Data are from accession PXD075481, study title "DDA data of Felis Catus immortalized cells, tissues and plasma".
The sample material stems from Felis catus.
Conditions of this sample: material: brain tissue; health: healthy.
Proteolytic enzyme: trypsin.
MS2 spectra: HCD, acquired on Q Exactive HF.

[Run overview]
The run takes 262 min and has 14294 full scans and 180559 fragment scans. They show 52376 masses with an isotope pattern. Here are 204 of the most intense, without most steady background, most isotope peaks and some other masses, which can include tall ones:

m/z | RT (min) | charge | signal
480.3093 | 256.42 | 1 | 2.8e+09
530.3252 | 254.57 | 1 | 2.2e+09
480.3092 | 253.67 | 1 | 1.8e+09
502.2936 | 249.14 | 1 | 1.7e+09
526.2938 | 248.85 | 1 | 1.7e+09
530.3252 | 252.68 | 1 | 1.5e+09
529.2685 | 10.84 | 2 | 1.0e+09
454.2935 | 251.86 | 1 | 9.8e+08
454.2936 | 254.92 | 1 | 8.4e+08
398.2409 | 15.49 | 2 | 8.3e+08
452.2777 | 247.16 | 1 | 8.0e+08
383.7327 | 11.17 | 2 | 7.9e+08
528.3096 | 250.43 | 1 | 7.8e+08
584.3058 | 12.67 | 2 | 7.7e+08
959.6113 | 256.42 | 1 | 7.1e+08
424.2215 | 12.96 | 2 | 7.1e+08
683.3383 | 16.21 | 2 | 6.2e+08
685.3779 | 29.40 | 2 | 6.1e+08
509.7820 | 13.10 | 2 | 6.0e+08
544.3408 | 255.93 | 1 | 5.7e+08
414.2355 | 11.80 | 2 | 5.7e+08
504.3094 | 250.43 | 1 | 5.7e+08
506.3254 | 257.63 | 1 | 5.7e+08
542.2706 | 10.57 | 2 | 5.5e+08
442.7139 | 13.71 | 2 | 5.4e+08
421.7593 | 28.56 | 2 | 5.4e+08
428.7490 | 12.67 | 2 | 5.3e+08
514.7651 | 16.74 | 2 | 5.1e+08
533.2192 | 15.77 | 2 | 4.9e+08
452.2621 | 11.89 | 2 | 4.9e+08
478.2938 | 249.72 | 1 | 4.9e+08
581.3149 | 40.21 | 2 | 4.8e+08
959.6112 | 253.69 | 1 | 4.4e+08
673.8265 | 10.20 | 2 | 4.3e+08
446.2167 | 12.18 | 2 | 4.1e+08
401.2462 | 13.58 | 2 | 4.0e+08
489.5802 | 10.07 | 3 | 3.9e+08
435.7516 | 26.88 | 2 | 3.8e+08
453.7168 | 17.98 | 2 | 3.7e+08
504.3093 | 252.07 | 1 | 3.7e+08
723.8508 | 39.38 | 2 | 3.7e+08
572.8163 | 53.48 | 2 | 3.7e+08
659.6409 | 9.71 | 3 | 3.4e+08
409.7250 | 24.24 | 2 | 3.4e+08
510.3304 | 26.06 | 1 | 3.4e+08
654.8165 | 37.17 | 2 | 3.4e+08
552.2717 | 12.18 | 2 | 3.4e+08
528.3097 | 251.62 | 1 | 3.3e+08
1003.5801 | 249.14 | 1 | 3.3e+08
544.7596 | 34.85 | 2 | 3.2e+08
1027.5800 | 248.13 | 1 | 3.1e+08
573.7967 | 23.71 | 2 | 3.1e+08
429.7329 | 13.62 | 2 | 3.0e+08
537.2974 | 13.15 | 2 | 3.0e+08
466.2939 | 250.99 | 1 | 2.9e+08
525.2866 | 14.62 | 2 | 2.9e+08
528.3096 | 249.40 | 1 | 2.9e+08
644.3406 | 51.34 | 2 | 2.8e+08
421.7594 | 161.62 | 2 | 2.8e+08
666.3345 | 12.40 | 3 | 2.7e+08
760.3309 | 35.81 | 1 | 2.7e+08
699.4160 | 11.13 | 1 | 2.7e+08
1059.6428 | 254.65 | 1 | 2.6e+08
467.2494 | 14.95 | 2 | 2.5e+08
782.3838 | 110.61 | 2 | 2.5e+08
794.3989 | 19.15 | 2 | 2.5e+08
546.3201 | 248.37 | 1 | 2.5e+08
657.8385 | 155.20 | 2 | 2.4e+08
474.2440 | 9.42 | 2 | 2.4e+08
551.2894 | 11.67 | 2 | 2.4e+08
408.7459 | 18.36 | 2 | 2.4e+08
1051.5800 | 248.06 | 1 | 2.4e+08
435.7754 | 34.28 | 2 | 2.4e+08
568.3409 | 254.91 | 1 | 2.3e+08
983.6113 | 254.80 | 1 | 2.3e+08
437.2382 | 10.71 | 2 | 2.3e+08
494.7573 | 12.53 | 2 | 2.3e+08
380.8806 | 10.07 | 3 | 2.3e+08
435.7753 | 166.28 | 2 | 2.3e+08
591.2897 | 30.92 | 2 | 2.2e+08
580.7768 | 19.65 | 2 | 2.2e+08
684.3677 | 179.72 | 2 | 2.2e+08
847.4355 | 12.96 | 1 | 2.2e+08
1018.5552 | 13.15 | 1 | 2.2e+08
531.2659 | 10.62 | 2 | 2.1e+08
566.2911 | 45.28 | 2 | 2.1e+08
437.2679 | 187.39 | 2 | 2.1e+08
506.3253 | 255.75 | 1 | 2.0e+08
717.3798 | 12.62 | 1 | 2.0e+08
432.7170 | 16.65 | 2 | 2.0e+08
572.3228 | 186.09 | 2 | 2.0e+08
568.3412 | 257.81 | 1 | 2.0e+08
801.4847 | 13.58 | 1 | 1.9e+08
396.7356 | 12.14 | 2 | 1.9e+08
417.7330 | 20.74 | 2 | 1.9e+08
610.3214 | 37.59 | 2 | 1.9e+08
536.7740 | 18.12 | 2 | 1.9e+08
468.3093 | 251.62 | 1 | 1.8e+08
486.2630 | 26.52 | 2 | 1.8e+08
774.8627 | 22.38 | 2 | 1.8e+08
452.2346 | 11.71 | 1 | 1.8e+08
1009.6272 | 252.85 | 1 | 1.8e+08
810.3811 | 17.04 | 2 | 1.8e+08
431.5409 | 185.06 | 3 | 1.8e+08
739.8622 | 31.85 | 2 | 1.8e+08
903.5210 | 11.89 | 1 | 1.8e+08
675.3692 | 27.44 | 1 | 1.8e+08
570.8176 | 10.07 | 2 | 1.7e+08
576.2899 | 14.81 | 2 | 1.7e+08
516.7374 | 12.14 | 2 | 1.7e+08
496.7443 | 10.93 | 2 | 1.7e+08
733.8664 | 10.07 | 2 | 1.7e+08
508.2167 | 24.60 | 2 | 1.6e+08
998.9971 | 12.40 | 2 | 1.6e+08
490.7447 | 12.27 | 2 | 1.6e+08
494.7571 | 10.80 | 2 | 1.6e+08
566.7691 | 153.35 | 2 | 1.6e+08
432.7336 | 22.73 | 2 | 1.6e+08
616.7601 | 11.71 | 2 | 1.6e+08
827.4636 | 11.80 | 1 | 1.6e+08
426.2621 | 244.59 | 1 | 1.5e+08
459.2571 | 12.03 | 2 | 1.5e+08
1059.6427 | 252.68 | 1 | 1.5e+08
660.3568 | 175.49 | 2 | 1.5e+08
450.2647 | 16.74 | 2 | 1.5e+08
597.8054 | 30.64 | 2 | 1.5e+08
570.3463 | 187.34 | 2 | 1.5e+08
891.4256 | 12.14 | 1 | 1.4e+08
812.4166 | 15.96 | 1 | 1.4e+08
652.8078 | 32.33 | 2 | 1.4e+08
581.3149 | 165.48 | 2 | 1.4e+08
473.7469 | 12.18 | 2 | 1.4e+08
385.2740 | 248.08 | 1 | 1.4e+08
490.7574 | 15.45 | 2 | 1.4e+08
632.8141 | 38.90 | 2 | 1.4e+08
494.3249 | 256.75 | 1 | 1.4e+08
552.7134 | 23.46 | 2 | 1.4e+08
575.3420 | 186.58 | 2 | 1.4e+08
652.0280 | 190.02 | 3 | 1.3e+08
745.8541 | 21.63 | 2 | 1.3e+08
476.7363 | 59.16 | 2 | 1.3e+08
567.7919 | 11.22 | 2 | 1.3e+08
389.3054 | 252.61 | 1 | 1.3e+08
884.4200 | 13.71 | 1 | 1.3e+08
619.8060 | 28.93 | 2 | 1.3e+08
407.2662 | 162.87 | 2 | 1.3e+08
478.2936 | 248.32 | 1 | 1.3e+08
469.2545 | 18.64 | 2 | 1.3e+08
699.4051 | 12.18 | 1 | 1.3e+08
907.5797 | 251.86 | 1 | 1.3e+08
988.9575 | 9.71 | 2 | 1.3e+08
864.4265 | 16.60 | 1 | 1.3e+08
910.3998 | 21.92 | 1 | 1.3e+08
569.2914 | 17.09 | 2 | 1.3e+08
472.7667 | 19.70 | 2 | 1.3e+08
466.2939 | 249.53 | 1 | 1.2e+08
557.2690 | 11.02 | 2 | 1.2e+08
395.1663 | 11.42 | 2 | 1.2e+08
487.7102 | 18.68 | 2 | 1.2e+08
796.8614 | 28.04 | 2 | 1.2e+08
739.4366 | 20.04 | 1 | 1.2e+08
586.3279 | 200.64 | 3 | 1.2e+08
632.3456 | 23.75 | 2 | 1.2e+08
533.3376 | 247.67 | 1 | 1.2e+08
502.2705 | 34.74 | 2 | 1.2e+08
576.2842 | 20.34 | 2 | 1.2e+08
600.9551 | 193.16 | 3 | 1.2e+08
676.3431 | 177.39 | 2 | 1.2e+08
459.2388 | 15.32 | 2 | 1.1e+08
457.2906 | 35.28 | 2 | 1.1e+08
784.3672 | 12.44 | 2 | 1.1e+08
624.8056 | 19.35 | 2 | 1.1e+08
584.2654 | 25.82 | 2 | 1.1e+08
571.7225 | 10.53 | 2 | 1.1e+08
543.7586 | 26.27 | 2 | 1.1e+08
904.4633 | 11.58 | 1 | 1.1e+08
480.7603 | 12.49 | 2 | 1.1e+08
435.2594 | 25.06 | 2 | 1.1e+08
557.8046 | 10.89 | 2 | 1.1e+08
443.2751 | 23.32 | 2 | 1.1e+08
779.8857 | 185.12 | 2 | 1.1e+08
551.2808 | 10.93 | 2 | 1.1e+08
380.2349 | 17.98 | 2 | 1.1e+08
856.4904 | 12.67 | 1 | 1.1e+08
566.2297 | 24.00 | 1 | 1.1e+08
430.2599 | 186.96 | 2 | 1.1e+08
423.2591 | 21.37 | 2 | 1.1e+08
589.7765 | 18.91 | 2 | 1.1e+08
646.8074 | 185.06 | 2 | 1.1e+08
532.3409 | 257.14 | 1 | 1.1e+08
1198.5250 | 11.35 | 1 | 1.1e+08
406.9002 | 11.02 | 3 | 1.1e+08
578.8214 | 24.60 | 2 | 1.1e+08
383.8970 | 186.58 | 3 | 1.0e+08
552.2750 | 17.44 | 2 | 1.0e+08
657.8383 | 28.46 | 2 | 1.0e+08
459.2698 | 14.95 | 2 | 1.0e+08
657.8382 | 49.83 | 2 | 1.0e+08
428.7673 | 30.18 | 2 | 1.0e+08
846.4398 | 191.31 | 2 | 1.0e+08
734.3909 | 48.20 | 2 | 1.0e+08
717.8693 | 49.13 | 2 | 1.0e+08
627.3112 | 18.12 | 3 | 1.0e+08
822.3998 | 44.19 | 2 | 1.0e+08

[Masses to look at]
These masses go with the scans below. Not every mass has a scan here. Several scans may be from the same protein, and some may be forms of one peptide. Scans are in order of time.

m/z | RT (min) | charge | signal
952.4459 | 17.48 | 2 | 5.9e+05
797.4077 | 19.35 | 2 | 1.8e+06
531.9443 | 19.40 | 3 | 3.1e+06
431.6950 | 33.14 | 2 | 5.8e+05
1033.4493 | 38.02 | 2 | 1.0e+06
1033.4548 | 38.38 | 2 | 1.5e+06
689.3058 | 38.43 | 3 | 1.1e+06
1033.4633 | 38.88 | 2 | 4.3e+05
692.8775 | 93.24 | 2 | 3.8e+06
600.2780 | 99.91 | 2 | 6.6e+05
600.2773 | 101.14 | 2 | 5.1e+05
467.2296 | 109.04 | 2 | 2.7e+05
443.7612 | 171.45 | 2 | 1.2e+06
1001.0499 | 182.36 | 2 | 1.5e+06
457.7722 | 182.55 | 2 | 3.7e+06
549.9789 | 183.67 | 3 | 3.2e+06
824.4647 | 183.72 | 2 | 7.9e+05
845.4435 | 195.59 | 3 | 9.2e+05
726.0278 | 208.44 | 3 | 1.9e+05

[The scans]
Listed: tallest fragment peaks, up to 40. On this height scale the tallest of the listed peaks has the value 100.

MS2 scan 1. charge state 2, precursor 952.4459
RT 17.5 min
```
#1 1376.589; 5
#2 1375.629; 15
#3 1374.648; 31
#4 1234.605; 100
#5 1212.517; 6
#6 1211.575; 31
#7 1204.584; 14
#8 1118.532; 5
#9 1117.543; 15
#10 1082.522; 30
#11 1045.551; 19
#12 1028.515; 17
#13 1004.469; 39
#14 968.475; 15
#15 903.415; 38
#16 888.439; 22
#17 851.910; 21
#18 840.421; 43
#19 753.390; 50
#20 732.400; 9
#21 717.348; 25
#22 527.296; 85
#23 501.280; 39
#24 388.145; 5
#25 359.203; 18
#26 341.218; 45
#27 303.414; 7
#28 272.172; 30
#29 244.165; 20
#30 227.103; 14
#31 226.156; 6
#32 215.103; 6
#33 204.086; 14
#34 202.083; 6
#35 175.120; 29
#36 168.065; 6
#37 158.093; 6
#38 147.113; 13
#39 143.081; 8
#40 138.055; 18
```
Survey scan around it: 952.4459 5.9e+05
Assignments: 175.120 = y1, 272.172 = y2, 359.203 = y3, 527.296 = y5, 753.390 = y7, 840.421 = y8, 968.475 = y9, 1082.522 = y10, 1211.575 = y11, 143.081 = b2, 158.093 = y1-NH3, 227.103 = internal-PE, 388.145 = internal-SDGQ
Call: AASDGQYENQSPEPASPR - very likely, 90%
From: Tensin 1 (TNS1, A0ABI7Y9K7)

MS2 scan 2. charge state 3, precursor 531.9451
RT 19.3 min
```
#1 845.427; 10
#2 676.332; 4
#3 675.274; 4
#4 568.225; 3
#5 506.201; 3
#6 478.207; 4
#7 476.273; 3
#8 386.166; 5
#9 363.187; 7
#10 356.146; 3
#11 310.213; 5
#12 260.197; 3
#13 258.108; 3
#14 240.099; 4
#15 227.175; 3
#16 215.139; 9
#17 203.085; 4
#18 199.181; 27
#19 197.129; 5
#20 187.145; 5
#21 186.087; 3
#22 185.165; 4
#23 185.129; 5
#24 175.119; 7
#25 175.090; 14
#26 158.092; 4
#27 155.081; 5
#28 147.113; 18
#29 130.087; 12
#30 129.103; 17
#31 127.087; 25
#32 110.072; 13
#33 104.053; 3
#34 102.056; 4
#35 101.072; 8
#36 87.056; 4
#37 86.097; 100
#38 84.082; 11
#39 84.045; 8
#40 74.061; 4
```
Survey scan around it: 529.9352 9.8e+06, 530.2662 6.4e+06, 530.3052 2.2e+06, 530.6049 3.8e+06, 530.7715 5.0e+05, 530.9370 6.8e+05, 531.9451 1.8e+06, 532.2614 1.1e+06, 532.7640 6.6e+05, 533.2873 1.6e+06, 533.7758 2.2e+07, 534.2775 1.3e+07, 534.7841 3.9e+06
Assignments: 147.113 = y1, 74.061 = y1 2+, 260.197 = y2, 845.427 = y7, 227.175 = b2, 129.103 = y1-H2O, 130.087 = y1-NH3, 199.181 = a2, 187.145 = internal-TI-CO, 197.129 = internal-TI-H2O, 215.139 = internal-TI, 240.099 = internal-QE-H2O, 258.108 = internal-QE, 356.146 = internal-PEE, 386.166 = internal-QEQ, 84.045 = imm(E-H2O), 84.082 = imm(K-NH3), 86.097 = imm(L/I), 101.072 = imm(Q), 102.056 = imm(E), 110.072 = imm(H)
Call: LIQEQHPEEETIK - very likely, 90%
From: Spectrin alpha, non-erythrocytic 1 (SPTAN1, A0ABI8AFI9)

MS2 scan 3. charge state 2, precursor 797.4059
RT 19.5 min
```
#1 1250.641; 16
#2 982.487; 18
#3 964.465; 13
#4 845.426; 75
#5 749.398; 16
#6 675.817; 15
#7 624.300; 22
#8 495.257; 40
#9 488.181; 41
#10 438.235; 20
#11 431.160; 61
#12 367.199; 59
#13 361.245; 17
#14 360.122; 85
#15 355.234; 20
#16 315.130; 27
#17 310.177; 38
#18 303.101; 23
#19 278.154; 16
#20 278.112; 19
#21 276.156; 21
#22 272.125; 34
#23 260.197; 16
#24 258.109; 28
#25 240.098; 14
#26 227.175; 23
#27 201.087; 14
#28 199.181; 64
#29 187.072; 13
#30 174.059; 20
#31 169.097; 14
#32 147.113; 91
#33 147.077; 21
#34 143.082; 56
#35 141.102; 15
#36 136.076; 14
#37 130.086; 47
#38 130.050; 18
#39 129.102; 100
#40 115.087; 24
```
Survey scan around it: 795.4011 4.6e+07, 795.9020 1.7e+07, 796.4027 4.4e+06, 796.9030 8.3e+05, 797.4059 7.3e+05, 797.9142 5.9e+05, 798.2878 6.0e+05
The same neutral mass as scan 2, at another charge and at about the same time. The peaks in common include that scan's b2, y1, y2 and y7.
Assignments: 147.113 = y1, 260.197 = y2, 361.245 = y3, 845.426 = y7, 982.487 = y8, 227.175 = b2, 355.234 = b3, 749.398 = b6, 129.102 = y1-H2O, 130.086 = y1-NH3, 675.817 = y11-NH3 2+, 199.181 = a2
Call: LIQEQHPEEETIK - near certain, 99%
From: Spectrin alpha, non-erythrocytic 1 (SPTAN1, A0ABI8AFI9)

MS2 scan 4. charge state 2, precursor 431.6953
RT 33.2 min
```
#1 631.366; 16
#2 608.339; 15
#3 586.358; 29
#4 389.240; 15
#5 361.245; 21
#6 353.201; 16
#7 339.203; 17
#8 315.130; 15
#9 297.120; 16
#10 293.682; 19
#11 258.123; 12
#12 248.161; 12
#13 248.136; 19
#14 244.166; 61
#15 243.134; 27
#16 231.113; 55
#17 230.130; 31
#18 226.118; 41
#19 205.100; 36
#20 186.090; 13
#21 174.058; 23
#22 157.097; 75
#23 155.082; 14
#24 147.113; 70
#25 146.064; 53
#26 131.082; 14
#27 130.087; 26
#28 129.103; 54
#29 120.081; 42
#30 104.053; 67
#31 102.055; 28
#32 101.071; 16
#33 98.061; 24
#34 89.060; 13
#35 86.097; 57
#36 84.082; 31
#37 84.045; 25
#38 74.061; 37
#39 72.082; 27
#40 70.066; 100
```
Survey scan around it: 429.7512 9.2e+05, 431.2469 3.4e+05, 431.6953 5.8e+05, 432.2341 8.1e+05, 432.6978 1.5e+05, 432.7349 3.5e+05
Assignments: 147.113 = y1, 244.166 = y2, 174.058 = b1, 129.103 = y1-H2O, 130.087 = y1-NH3, 146.064 = a1, 297.120 = internal-EAN-H2O, 315.130 = internal-EAN, 70.066 = imm(P), 84.045 = imm(E-H2O), 84.082 = imm(K-NH3), 102.055 = imm(E), 104.053 = imm(M)
Call: (+42.01)-MEANMPK - very likely, 95%
From: DnaJ homolog subfamily C member 27 (DNAJC27, A0ABI7WYV5)

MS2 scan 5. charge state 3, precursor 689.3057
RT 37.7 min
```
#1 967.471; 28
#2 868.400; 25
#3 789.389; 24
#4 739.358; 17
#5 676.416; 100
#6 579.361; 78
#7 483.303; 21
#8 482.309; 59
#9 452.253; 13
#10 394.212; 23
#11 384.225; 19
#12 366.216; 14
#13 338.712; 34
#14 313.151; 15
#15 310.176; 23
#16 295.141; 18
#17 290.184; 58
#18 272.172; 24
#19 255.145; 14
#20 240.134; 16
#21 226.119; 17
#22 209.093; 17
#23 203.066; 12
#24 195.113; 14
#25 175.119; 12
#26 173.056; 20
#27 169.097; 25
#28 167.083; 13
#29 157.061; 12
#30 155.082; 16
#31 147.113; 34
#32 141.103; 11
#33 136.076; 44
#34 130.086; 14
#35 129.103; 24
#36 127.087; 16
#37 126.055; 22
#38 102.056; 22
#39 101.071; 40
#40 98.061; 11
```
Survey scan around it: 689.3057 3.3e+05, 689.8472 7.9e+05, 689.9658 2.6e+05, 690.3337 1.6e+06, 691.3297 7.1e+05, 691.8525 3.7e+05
Assignments: 175.119 = y1, 272.172 = y2, 482.309 = y4, 579.361 = y5, 290.184 = y5 2+, 676.416 = y6, 338.712 = y6 2+, 173.056 = b2, 255.145 = y2-NH3, 240.134 = internal-PAA, 101.071 = imm(Q), 102.056 = imm(E)
Call: GDQPAASSDSDDDEPPPLPR - very likely, 90%
From: Membrane-associated progesterone receptor component 1 (PGRMC1, A0ABI7VWR1)

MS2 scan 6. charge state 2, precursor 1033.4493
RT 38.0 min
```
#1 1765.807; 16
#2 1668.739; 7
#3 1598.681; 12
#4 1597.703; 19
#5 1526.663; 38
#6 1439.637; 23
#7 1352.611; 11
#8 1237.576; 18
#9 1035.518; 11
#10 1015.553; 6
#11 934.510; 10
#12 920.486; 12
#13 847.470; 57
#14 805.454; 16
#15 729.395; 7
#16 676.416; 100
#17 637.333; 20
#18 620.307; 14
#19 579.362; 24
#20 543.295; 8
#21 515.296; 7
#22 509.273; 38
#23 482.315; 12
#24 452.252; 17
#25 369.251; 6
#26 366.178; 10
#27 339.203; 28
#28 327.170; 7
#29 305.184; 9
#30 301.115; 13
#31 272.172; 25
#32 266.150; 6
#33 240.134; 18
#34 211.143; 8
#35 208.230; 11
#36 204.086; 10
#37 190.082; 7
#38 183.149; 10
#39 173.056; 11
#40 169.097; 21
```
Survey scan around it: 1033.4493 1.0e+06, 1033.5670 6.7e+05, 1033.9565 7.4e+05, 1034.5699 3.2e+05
The same neutral mass as scan 5, at another charge and at about the same time. Shared peaks include scan 5's b2, y2, y4, y5 and y6.
Assignments: 272.172 = y2, 482.315 = y4, 579.362 = y5, 676.416 = y6, 805.454 = y7, 920.486 = y8, 1035.518 = y9, 1237.576 = y11, 1352.611 = y12, 1439.637 = y13, 1526.663 = y14, 1597.703 = y15, 1668.739 = y16, 1765.807 = y17, 173.056 = b2, 301.115 = b3, 169.097 = internal-PA, 183.149 = internal-PL-CO, 211.143 = internal-PL, 240.134 = internal-PAA, 327.170 = internal-PAAS
Call: GDQPAASSDSDDDEPPPLPR - near certain, 99%
From: Membrane-associated progesterone receptor component 1 (PGRMC1, A0ABI7VWR1)

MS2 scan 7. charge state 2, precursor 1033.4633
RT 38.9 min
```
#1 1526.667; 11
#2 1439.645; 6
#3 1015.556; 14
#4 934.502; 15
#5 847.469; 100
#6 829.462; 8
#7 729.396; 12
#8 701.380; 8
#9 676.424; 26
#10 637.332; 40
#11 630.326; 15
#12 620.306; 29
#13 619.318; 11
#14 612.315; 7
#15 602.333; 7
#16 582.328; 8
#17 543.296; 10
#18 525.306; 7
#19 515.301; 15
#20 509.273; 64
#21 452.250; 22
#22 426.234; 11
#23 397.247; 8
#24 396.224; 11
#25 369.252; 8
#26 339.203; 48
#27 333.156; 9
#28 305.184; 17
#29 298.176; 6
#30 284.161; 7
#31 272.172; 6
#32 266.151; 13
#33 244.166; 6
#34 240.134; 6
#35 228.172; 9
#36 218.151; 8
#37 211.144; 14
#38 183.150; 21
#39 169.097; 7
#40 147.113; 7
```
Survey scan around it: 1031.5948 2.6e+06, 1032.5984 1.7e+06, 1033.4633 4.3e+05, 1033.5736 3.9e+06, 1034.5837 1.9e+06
Same precursor as scan 6. The peaks in common include that scan's y2, y6, y13 and y14.
Assignments: 272.172 = y2, 676.424 = y6, 1439.645 = y13, 1526.667 = y14
Call: GDQPAASSDSDDDEPPPLPR - toss-up, 60%
From: Membrane-associated progesterone receptor component 1 (PGRMC1, A0ABI7VWR1), if the peptide is right

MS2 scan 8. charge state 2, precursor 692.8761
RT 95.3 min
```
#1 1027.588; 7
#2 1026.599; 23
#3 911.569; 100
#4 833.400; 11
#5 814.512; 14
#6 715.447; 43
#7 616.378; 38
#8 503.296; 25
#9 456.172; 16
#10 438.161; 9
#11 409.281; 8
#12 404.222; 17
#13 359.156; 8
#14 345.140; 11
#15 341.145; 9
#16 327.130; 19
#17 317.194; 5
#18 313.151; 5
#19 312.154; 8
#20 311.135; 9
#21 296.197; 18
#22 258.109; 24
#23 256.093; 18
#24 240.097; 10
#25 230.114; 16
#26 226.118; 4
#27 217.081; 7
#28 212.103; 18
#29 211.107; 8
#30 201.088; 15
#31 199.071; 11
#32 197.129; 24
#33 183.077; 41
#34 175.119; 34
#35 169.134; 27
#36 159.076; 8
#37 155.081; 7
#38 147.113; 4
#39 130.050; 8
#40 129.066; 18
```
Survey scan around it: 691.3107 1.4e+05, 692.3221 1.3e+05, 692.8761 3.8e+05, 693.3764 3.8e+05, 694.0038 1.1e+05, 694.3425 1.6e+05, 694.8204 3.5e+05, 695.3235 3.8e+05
Assignments: none
Call: unassigned

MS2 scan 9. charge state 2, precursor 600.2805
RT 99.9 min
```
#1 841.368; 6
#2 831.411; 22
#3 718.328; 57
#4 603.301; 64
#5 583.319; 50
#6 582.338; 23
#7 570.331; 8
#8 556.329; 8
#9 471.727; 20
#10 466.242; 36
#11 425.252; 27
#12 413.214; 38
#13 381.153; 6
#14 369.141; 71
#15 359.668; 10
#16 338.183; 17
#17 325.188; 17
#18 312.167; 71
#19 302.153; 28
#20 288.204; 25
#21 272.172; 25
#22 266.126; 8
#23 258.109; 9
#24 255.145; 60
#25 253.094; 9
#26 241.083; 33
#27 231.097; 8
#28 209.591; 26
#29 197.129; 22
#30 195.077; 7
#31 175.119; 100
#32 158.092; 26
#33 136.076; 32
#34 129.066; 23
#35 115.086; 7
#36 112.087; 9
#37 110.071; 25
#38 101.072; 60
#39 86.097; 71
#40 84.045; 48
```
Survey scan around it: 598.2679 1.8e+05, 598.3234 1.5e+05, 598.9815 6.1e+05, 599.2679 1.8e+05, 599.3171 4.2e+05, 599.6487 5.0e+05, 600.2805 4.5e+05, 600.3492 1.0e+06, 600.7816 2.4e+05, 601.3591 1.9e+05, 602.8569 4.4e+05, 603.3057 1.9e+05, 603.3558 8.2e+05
Assignments: 175.119 = y1, 338.183 = y2, 466.242 = y3, 603.301 = y4, 302.153 = y4 2+, 718.328 = y5, 359.668 = y5 2+, 831.411 = y6, 241.083 = b2, 369.141 = b3, 158.092 = y1-NH3, 471.727 = y7-NH3 2+, 84.045 = a1, 253.094 = internal-DH, 258.109 = internal-EQ, 266.126 = internal-HQ, 381.153 = internal-DHQ, 86.097 = imm(L/I), 101.072 = imm(Q), 110.071 = imm(H), 112.087 = imm(R-NH3), 136.076 = imm(Y)
Call: (-17.03)-QEQIDHQYR - near certain, 99%
From: a variant or close relative of Spectrin alpha, non-erythrocytic 1 (SPTAN1, A0ABI8AFI9)

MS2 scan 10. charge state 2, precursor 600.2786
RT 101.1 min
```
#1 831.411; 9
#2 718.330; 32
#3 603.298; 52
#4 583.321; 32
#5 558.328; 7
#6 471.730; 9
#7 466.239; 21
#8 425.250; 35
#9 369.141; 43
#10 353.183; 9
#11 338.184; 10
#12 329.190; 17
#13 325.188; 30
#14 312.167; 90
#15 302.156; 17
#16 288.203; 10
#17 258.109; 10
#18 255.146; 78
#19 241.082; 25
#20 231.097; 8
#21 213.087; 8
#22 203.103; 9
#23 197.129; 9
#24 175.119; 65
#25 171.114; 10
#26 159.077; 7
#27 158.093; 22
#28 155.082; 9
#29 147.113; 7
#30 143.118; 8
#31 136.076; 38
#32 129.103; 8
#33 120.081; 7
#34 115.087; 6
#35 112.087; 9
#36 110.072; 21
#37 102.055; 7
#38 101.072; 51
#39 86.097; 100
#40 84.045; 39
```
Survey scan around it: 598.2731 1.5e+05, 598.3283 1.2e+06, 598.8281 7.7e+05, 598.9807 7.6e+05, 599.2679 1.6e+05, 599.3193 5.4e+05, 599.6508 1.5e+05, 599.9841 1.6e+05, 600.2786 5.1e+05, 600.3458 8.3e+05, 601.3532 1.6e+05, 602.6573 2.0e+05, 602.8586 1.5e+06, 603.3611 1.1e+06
The same precursor as scan 9. Shared peaks include scan 9's b3, y1, y2, y3, y4, y4 2+, y5 and y6.
Assignments: 175.119 = y1, 338.184 = y2, 466.239 = y3, 603.298 = y4, 302.156 = y4 2+, 718.330 = y5, 831.411 = y6, 241.082 = b2, 369.141 = b3, 158.093 = y1-NH3, 471.730 = y7-NH3 2+, 84.045 = a1, 213.087 = a2, 258.109 = internal-EQ, 86.097 = imm(L/I), 101.072 = imm(Q), 102.055 = imm(E), 110.072 = imm(H), 112.087 = imm(R-NH3), 136.076 = imm(Y)
Call: (-17.03)-QEQIDHQYR - near certain, 99%
From: a variant or close relative of Spectrin alpha, non-erythrocytic 1 (SPTAN1, A0ABI8AFI9)

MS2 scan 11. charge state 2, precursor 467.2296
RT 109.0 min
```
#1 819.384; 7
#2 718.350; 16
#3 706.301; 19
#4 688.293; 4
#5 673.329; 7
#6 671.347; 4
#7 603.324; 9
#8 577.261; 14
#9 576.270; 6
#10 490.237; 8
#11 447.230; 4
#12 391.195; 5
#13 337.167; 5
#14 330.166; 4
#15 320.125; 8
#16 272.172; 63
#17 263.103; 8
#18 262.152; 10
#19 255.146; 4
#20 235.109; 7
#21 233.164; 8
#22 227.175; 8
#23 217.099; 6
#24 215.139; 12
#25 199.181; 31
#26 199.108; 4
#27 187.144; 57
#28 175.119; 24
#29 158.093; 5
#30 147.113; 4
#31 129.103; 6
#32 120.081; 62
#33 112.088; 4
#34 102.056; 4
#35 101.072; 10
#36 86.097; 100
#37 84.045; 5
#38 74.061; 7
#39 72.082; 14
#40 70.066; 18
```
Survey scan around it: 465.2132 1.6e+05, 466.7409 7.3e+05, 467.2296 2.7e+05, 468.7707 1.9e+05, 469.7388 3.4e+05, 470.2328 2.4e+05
Assignments: 175.119 = y1, 272.172 = y2, 671.347 = y6, 263.103 = b2, 320.125 = b3, 158.093 = y1-NH3, 255.146 = y2-NH3, 235.109 = a2, 70.066 = imm(P), 72.082 = imm(V), 84.045 = imm(Q-NH3), 101.072 = imm(Q), 112.088 = imm(R-NH3), 120.081 = imm(F)
Call: FDGVQDPR - toss-up, 55%
From: Membrane-associated progesterone receptor component 1 (PGRMC1, A0ABI7VWR1), if the peptide is right

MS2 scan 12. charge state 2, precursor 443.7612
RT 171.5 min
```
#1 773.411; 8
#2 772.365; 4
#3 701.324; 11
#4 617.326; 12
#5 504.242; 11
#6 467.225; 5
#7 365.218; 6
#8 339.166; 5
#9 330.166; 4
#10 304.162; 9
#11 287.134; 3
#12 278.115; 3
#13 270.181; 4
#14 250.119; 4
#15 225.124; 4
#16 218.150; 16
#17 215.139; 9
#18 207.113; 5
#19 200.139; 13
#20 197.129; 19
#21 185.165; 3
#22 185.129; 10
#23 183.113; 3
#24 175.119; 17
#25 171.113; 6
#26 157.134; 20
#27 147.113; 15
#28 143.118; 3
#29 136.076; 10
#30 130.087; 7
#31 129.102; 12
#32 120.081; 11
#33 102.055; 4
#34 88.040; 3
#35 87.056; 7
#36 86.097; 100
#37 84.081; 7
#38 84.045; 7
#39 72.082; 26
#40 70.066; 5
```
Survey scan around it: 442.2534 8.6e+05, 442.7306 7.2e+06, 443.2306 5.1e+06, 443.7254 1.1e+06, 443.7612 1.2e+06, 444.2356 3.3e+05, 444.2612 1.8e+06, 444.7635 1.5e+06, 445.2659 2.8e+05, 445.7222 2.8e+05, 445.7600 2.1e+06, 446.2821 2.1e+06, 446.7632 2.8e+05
Assignments: 175.119 = y1, 304.162 = y2, 504.242 = y4, 617.326 = y5, 773.411 = y7, 171.113 = b2, 270.181 = b3, 287.134 = y2-NH3, 143.118 = a2, 157.134 = internal-LA-CO, 185.129 = internal-LA, 72.082 = imm(V), 84.045 = imm(E-H2O), 86.097 = imm(L/I), 102.055 = imm(E)
Call: LGVLAEER - very likely, 90%
From: Spectrin alpha, non-erythrocytic 1 (SPTAN1, A0ABI8AFI9)

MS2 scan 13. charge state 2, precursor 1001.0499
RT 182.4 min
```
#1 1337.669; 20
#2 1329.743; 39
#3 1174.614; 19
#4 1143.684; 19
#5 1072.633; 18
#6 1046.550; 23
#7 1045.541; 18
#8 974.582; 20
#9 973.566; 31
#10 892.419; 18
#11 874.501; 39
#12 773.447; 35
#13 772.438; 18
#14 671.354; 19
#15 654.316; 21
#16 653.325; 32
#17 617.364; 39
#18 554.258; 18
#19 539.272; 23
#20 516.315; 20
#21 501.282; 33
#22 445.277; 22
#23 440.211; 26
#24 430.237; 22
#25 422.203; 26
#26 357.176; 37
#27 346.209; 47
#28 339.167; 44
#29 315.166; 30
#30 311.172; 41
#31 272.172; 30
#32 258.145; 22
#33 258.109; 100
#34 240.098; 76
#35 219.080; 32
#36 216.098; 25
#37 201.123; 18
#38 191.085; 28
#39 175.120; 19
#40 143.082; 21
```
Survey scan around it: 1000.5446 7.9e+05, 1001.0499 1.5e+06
Assignments: none
Call: none found

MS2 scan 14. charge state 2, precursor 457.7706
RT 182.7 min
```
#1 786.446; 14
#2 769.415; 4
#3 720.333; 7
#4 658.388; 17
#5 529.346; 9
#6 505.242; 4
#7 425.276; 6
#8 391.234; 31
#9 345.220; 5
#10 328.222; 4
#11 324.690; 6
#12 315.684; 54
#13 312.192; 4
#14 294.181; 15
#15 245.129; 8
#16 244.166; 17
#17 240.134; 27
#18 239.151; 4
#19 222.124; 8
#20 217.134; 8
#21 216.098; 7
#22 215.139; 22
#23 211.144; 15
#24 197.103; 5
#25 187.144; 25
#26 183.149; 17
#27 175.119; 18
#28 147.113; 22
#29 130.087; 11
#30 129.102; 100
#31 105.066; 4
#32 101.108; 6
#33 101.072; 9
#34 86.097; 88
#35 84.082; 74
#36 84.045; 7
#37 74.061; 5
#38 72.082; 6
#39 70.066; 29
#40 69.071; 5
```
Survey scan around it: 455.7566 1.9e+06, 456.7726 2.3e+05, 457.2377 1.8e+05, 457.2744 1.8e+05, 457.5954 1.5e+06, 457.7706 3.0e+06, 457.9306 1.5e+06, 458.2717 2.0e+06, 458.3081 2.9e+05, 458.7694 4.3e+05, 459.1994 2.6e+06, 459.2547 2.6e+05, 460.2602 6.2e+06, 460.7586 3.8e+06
Assignments: 175.119 = y1, 529.346 = y5, 658.388 = y6, 786.446 = y7, 769.415 = y7-NH3, 239.151 = b2-H2O, 240.134 = b2-NH3, 101.108 = a1, 72.082 = imm(V), 84.045 = imm(E-H2O), 84.082 = imm(K-NH3), 86.097 = imm(L/I), 101.072 = imm(Q)
Call: KQEALVAR - near certain, 99%
From: Spectrin alpha, non-erythrocytic 1 (SPTAN1, A0ABI8AFI9)

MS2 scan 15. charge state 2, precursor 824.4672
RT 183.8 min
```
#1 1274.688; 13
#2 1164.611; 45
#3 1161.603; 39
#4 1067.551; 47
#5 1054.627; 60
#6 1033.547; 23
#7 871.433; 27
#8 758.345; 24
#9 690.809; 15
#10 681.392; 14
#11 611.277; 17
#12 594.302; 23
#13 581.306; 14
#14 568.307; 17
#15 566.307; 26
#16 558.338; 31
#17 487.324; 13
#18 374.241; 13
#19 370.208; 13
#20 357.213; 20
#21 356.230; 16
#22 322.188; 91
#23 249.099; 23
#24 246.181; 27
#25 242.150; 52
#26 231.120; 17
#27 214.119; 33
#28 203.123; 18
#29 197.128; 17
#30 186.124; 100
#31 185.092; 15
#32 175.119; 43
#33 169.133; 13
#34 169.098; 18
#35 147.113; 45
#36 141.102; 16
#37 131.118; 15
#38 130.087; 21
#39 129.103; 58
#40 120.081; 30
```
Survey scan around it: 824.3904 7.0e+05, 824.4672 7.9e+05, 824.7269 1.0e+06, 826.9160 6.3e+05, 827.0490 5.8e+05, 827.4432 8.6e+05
Assignments: 147.113 = y1, 246.181 = y2, 374.241 = y3, 487.324 = y4, 1054.627 = y10, 242.150 = b2, 370.208 = b3, 594.302 = b5, 1033.547 = b10, 1161.603 = b11, 581.306 = b11 2+, 1274.688 = b12, 129.103 = y1-H2O, 130.087 = y1-NH3, 356.230 = y3-H2O, 357.213 = y3-NH3, 566.307 = a5, 568.307 = internal-PLSAAQ
Call: LQQSHPLSAAQIQVK - near certain, 99%
From: Spectrin alpha, non-erythrocytic 1 (SPTAN1, A0ABI8AFI9)

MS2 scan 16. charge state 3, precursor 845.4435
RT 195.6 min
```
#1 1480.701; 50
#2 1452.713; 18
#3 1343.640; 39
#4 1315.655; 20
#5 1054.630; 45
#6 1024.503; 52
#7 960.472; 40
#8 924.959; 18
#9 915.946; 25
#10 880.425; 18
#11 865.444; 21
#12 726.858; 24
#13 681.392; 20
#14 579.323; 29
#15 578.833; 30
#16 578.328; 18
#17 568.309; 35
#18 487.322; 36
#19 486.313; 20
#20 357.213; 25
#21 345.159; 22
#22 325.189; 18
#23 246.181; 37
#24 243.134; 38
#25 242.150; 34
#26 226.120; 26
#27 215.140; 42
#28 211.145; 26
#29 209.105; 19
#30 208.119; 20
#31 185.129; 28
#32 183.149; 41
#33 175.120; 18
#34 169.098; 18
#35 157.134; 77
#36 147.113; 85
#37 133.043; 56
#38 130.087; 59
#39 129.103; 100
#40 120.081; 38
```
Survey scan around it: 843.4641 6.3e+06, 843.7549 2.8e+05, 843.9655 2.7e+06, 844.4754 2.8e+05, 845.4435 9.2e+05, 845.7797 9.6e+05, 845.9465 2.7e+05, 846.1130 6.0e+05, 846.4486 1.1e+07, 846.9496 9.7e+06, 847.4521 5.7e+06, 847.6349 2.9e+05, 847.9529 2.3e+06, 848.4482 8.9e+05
Compared with scan 15, this peptide measures about 886.39 Da heavier. The peaks in common include that scan's y1, y2, y4 and y10. Moved by the same mass, divided by the ion's charge: scan 15's b5 to 1480.701 (b13 here), b11 2+ to 1024.503 (b19 2+ here).
Assignments: 147.113 = y1, 246.181 = y2, 487.322 = y4, 1054.630 = y10, 185.129 = b2, 345.159 = b3, 1343.640 = b12, 1480.701 = b13, 924.959 = b17 2+, 960.472 = b18 2+, 1024.503 = b19 2+, 129.103 = y1-H2O, 130.087 = y1-NH3, 357.213 = y3-NH3, 880.425 = b16-H2O 2+, 915.946 = b17-H2O 2+, 157.134 = a2, 183.149 = internal-PL-CO, 211.145 = internal-PL, 242.150 = internal-LQ, 568.309 = internal-PLSAAQ, 133.043 = imm(C(cam))
Call: ALC(+57.02)AEADRLQQSHPLSAAQIQVK - very likely, 90%
From: Spectrin alpha, non-erythrocytic 1 (SPTAN1, A0ABI8AFI9)

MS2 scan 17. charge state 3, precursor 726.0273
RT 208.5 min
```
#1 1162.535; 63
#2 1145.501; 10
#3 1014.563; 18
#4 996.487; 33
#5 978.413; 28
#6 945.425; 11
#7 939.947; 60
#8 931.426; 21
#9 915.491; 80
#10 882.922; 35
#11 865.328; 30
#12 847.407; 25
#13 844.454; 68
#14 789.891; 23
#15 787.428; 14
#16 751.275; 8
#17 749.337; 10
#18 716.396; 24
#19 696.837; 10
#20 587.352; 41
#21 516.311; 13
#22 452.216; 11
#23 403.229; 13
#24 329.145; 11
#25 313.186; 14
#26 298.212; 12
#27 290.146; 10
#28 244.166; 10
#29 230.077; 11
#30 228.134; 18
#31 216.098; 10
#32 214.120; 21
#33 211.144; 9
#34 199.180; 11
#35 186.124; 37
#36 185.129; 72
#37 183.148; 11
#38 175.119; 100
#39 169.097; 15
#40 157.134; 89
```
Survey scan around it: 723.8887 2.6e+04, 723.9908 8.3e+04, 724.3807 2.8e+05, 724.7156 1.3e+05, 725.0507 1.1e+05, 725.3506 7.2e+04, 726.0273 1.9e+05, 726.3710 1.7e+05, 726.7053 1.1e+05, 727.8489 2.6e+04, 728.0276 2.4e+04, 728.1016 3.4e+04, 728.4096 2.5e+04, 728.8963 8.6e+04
Assignments: 175.119 = y1, 290.146 = y2, 403.229 = y3, 516.311 = y4, 587.352 = y5, 716.396 = y6, 787.428 = y7, 844.454 = y8, 915.491 = y9, 1014.563 = y10, 789.891 = y15 2+, 847.407 = y16 2+, 882.922 = y17 2+, 939.947 = y18 2+, 996.487 = y19 2+, 185.129 = b2, 298.212 = b3, 1162.535 = b11, 931.426 = y18-NH3 2+, 1145.501 = b11-NH3, 157.134 = a2, 228.134 = internal-IN, 230.077 = internal-ND, 329.145 = internal-NDV
Call: ALINADELANDVAGAEALLDR + a sodium ion in place of a proton (+21.982 Da) (site open) - very likely, 90%
From: Spectrin alpha, non-erythrocytic 1 (SPTAN1, A0ABI8AFI9)

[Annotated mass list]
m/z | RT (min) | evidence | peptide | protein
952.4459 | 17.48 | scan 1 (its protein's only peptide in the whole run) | AASDGQYENQSPEPASPR | TNS1 (rests on one peptide)
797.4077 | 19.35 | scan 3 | LIQEQHPEEETIK | SPTAN1
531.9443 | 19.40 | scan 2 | LIQEQHPEEETIK | SPTAN1
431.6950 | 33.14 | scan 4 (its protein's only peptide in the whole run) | (+42.01)-MEANMPK | DNAJC27 (rests on one peptide)
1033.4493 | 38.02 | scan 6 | GDQPAASSDSDDDEPPPLPR | PGRMC1
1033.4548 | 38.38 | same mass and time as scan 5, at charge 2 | GDQPAASSDSDDDEPPPLPR | PGRMC1
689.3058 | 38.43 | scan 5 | GDQPAASSDSDDDEPPPLPR | PGRMC1
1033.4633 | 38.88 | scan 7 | GDQPAASSDSDDDEPPPLPR (uncertain) | PGRMC1, if the peptide is right
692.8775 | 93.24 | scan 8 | unknown | -
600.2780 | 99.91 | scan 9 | (-17.03)-QEQIDHQYR | a variant or close relative of SPTAN1
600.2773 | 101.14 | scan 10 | (-17.03)-QEQIDHQYR | a variant or close relative of SPTAN1
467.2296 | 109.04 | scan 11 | FDGVQDPR (uncertain) | PGRMC1, if the peptide is right
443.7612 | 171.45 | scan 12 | LGVLAEER | SPTAN1
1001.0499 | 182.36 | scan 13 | unknown | -
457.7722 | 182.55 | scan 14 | KQEALVAR | SPTAN1
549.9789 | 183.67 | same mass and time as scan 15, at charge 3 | LQQSHPLSAAQIQVK | SPTAN1
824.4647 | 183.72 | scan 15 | LQQSHPLSAAQIQVK | SPTAN1
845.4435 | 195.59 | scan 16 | ALC(+57.02)AEADRLQQSHPLSAAQIQVK | SPTAN1
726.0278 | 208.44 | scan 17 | ALINADELANDVAGAEALLDR + a sodium ion in place of a proton (+21.982 Da) (site open) | SPTAN1

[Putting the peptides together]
- Scans 2, 3, 9, 10, 12, 14, 15, 16 and 17: 7 peptides of Spectrin alpha, non-erythrocytic 1 (SPTAN1, A0ABI8AFI9) or of its close relatives.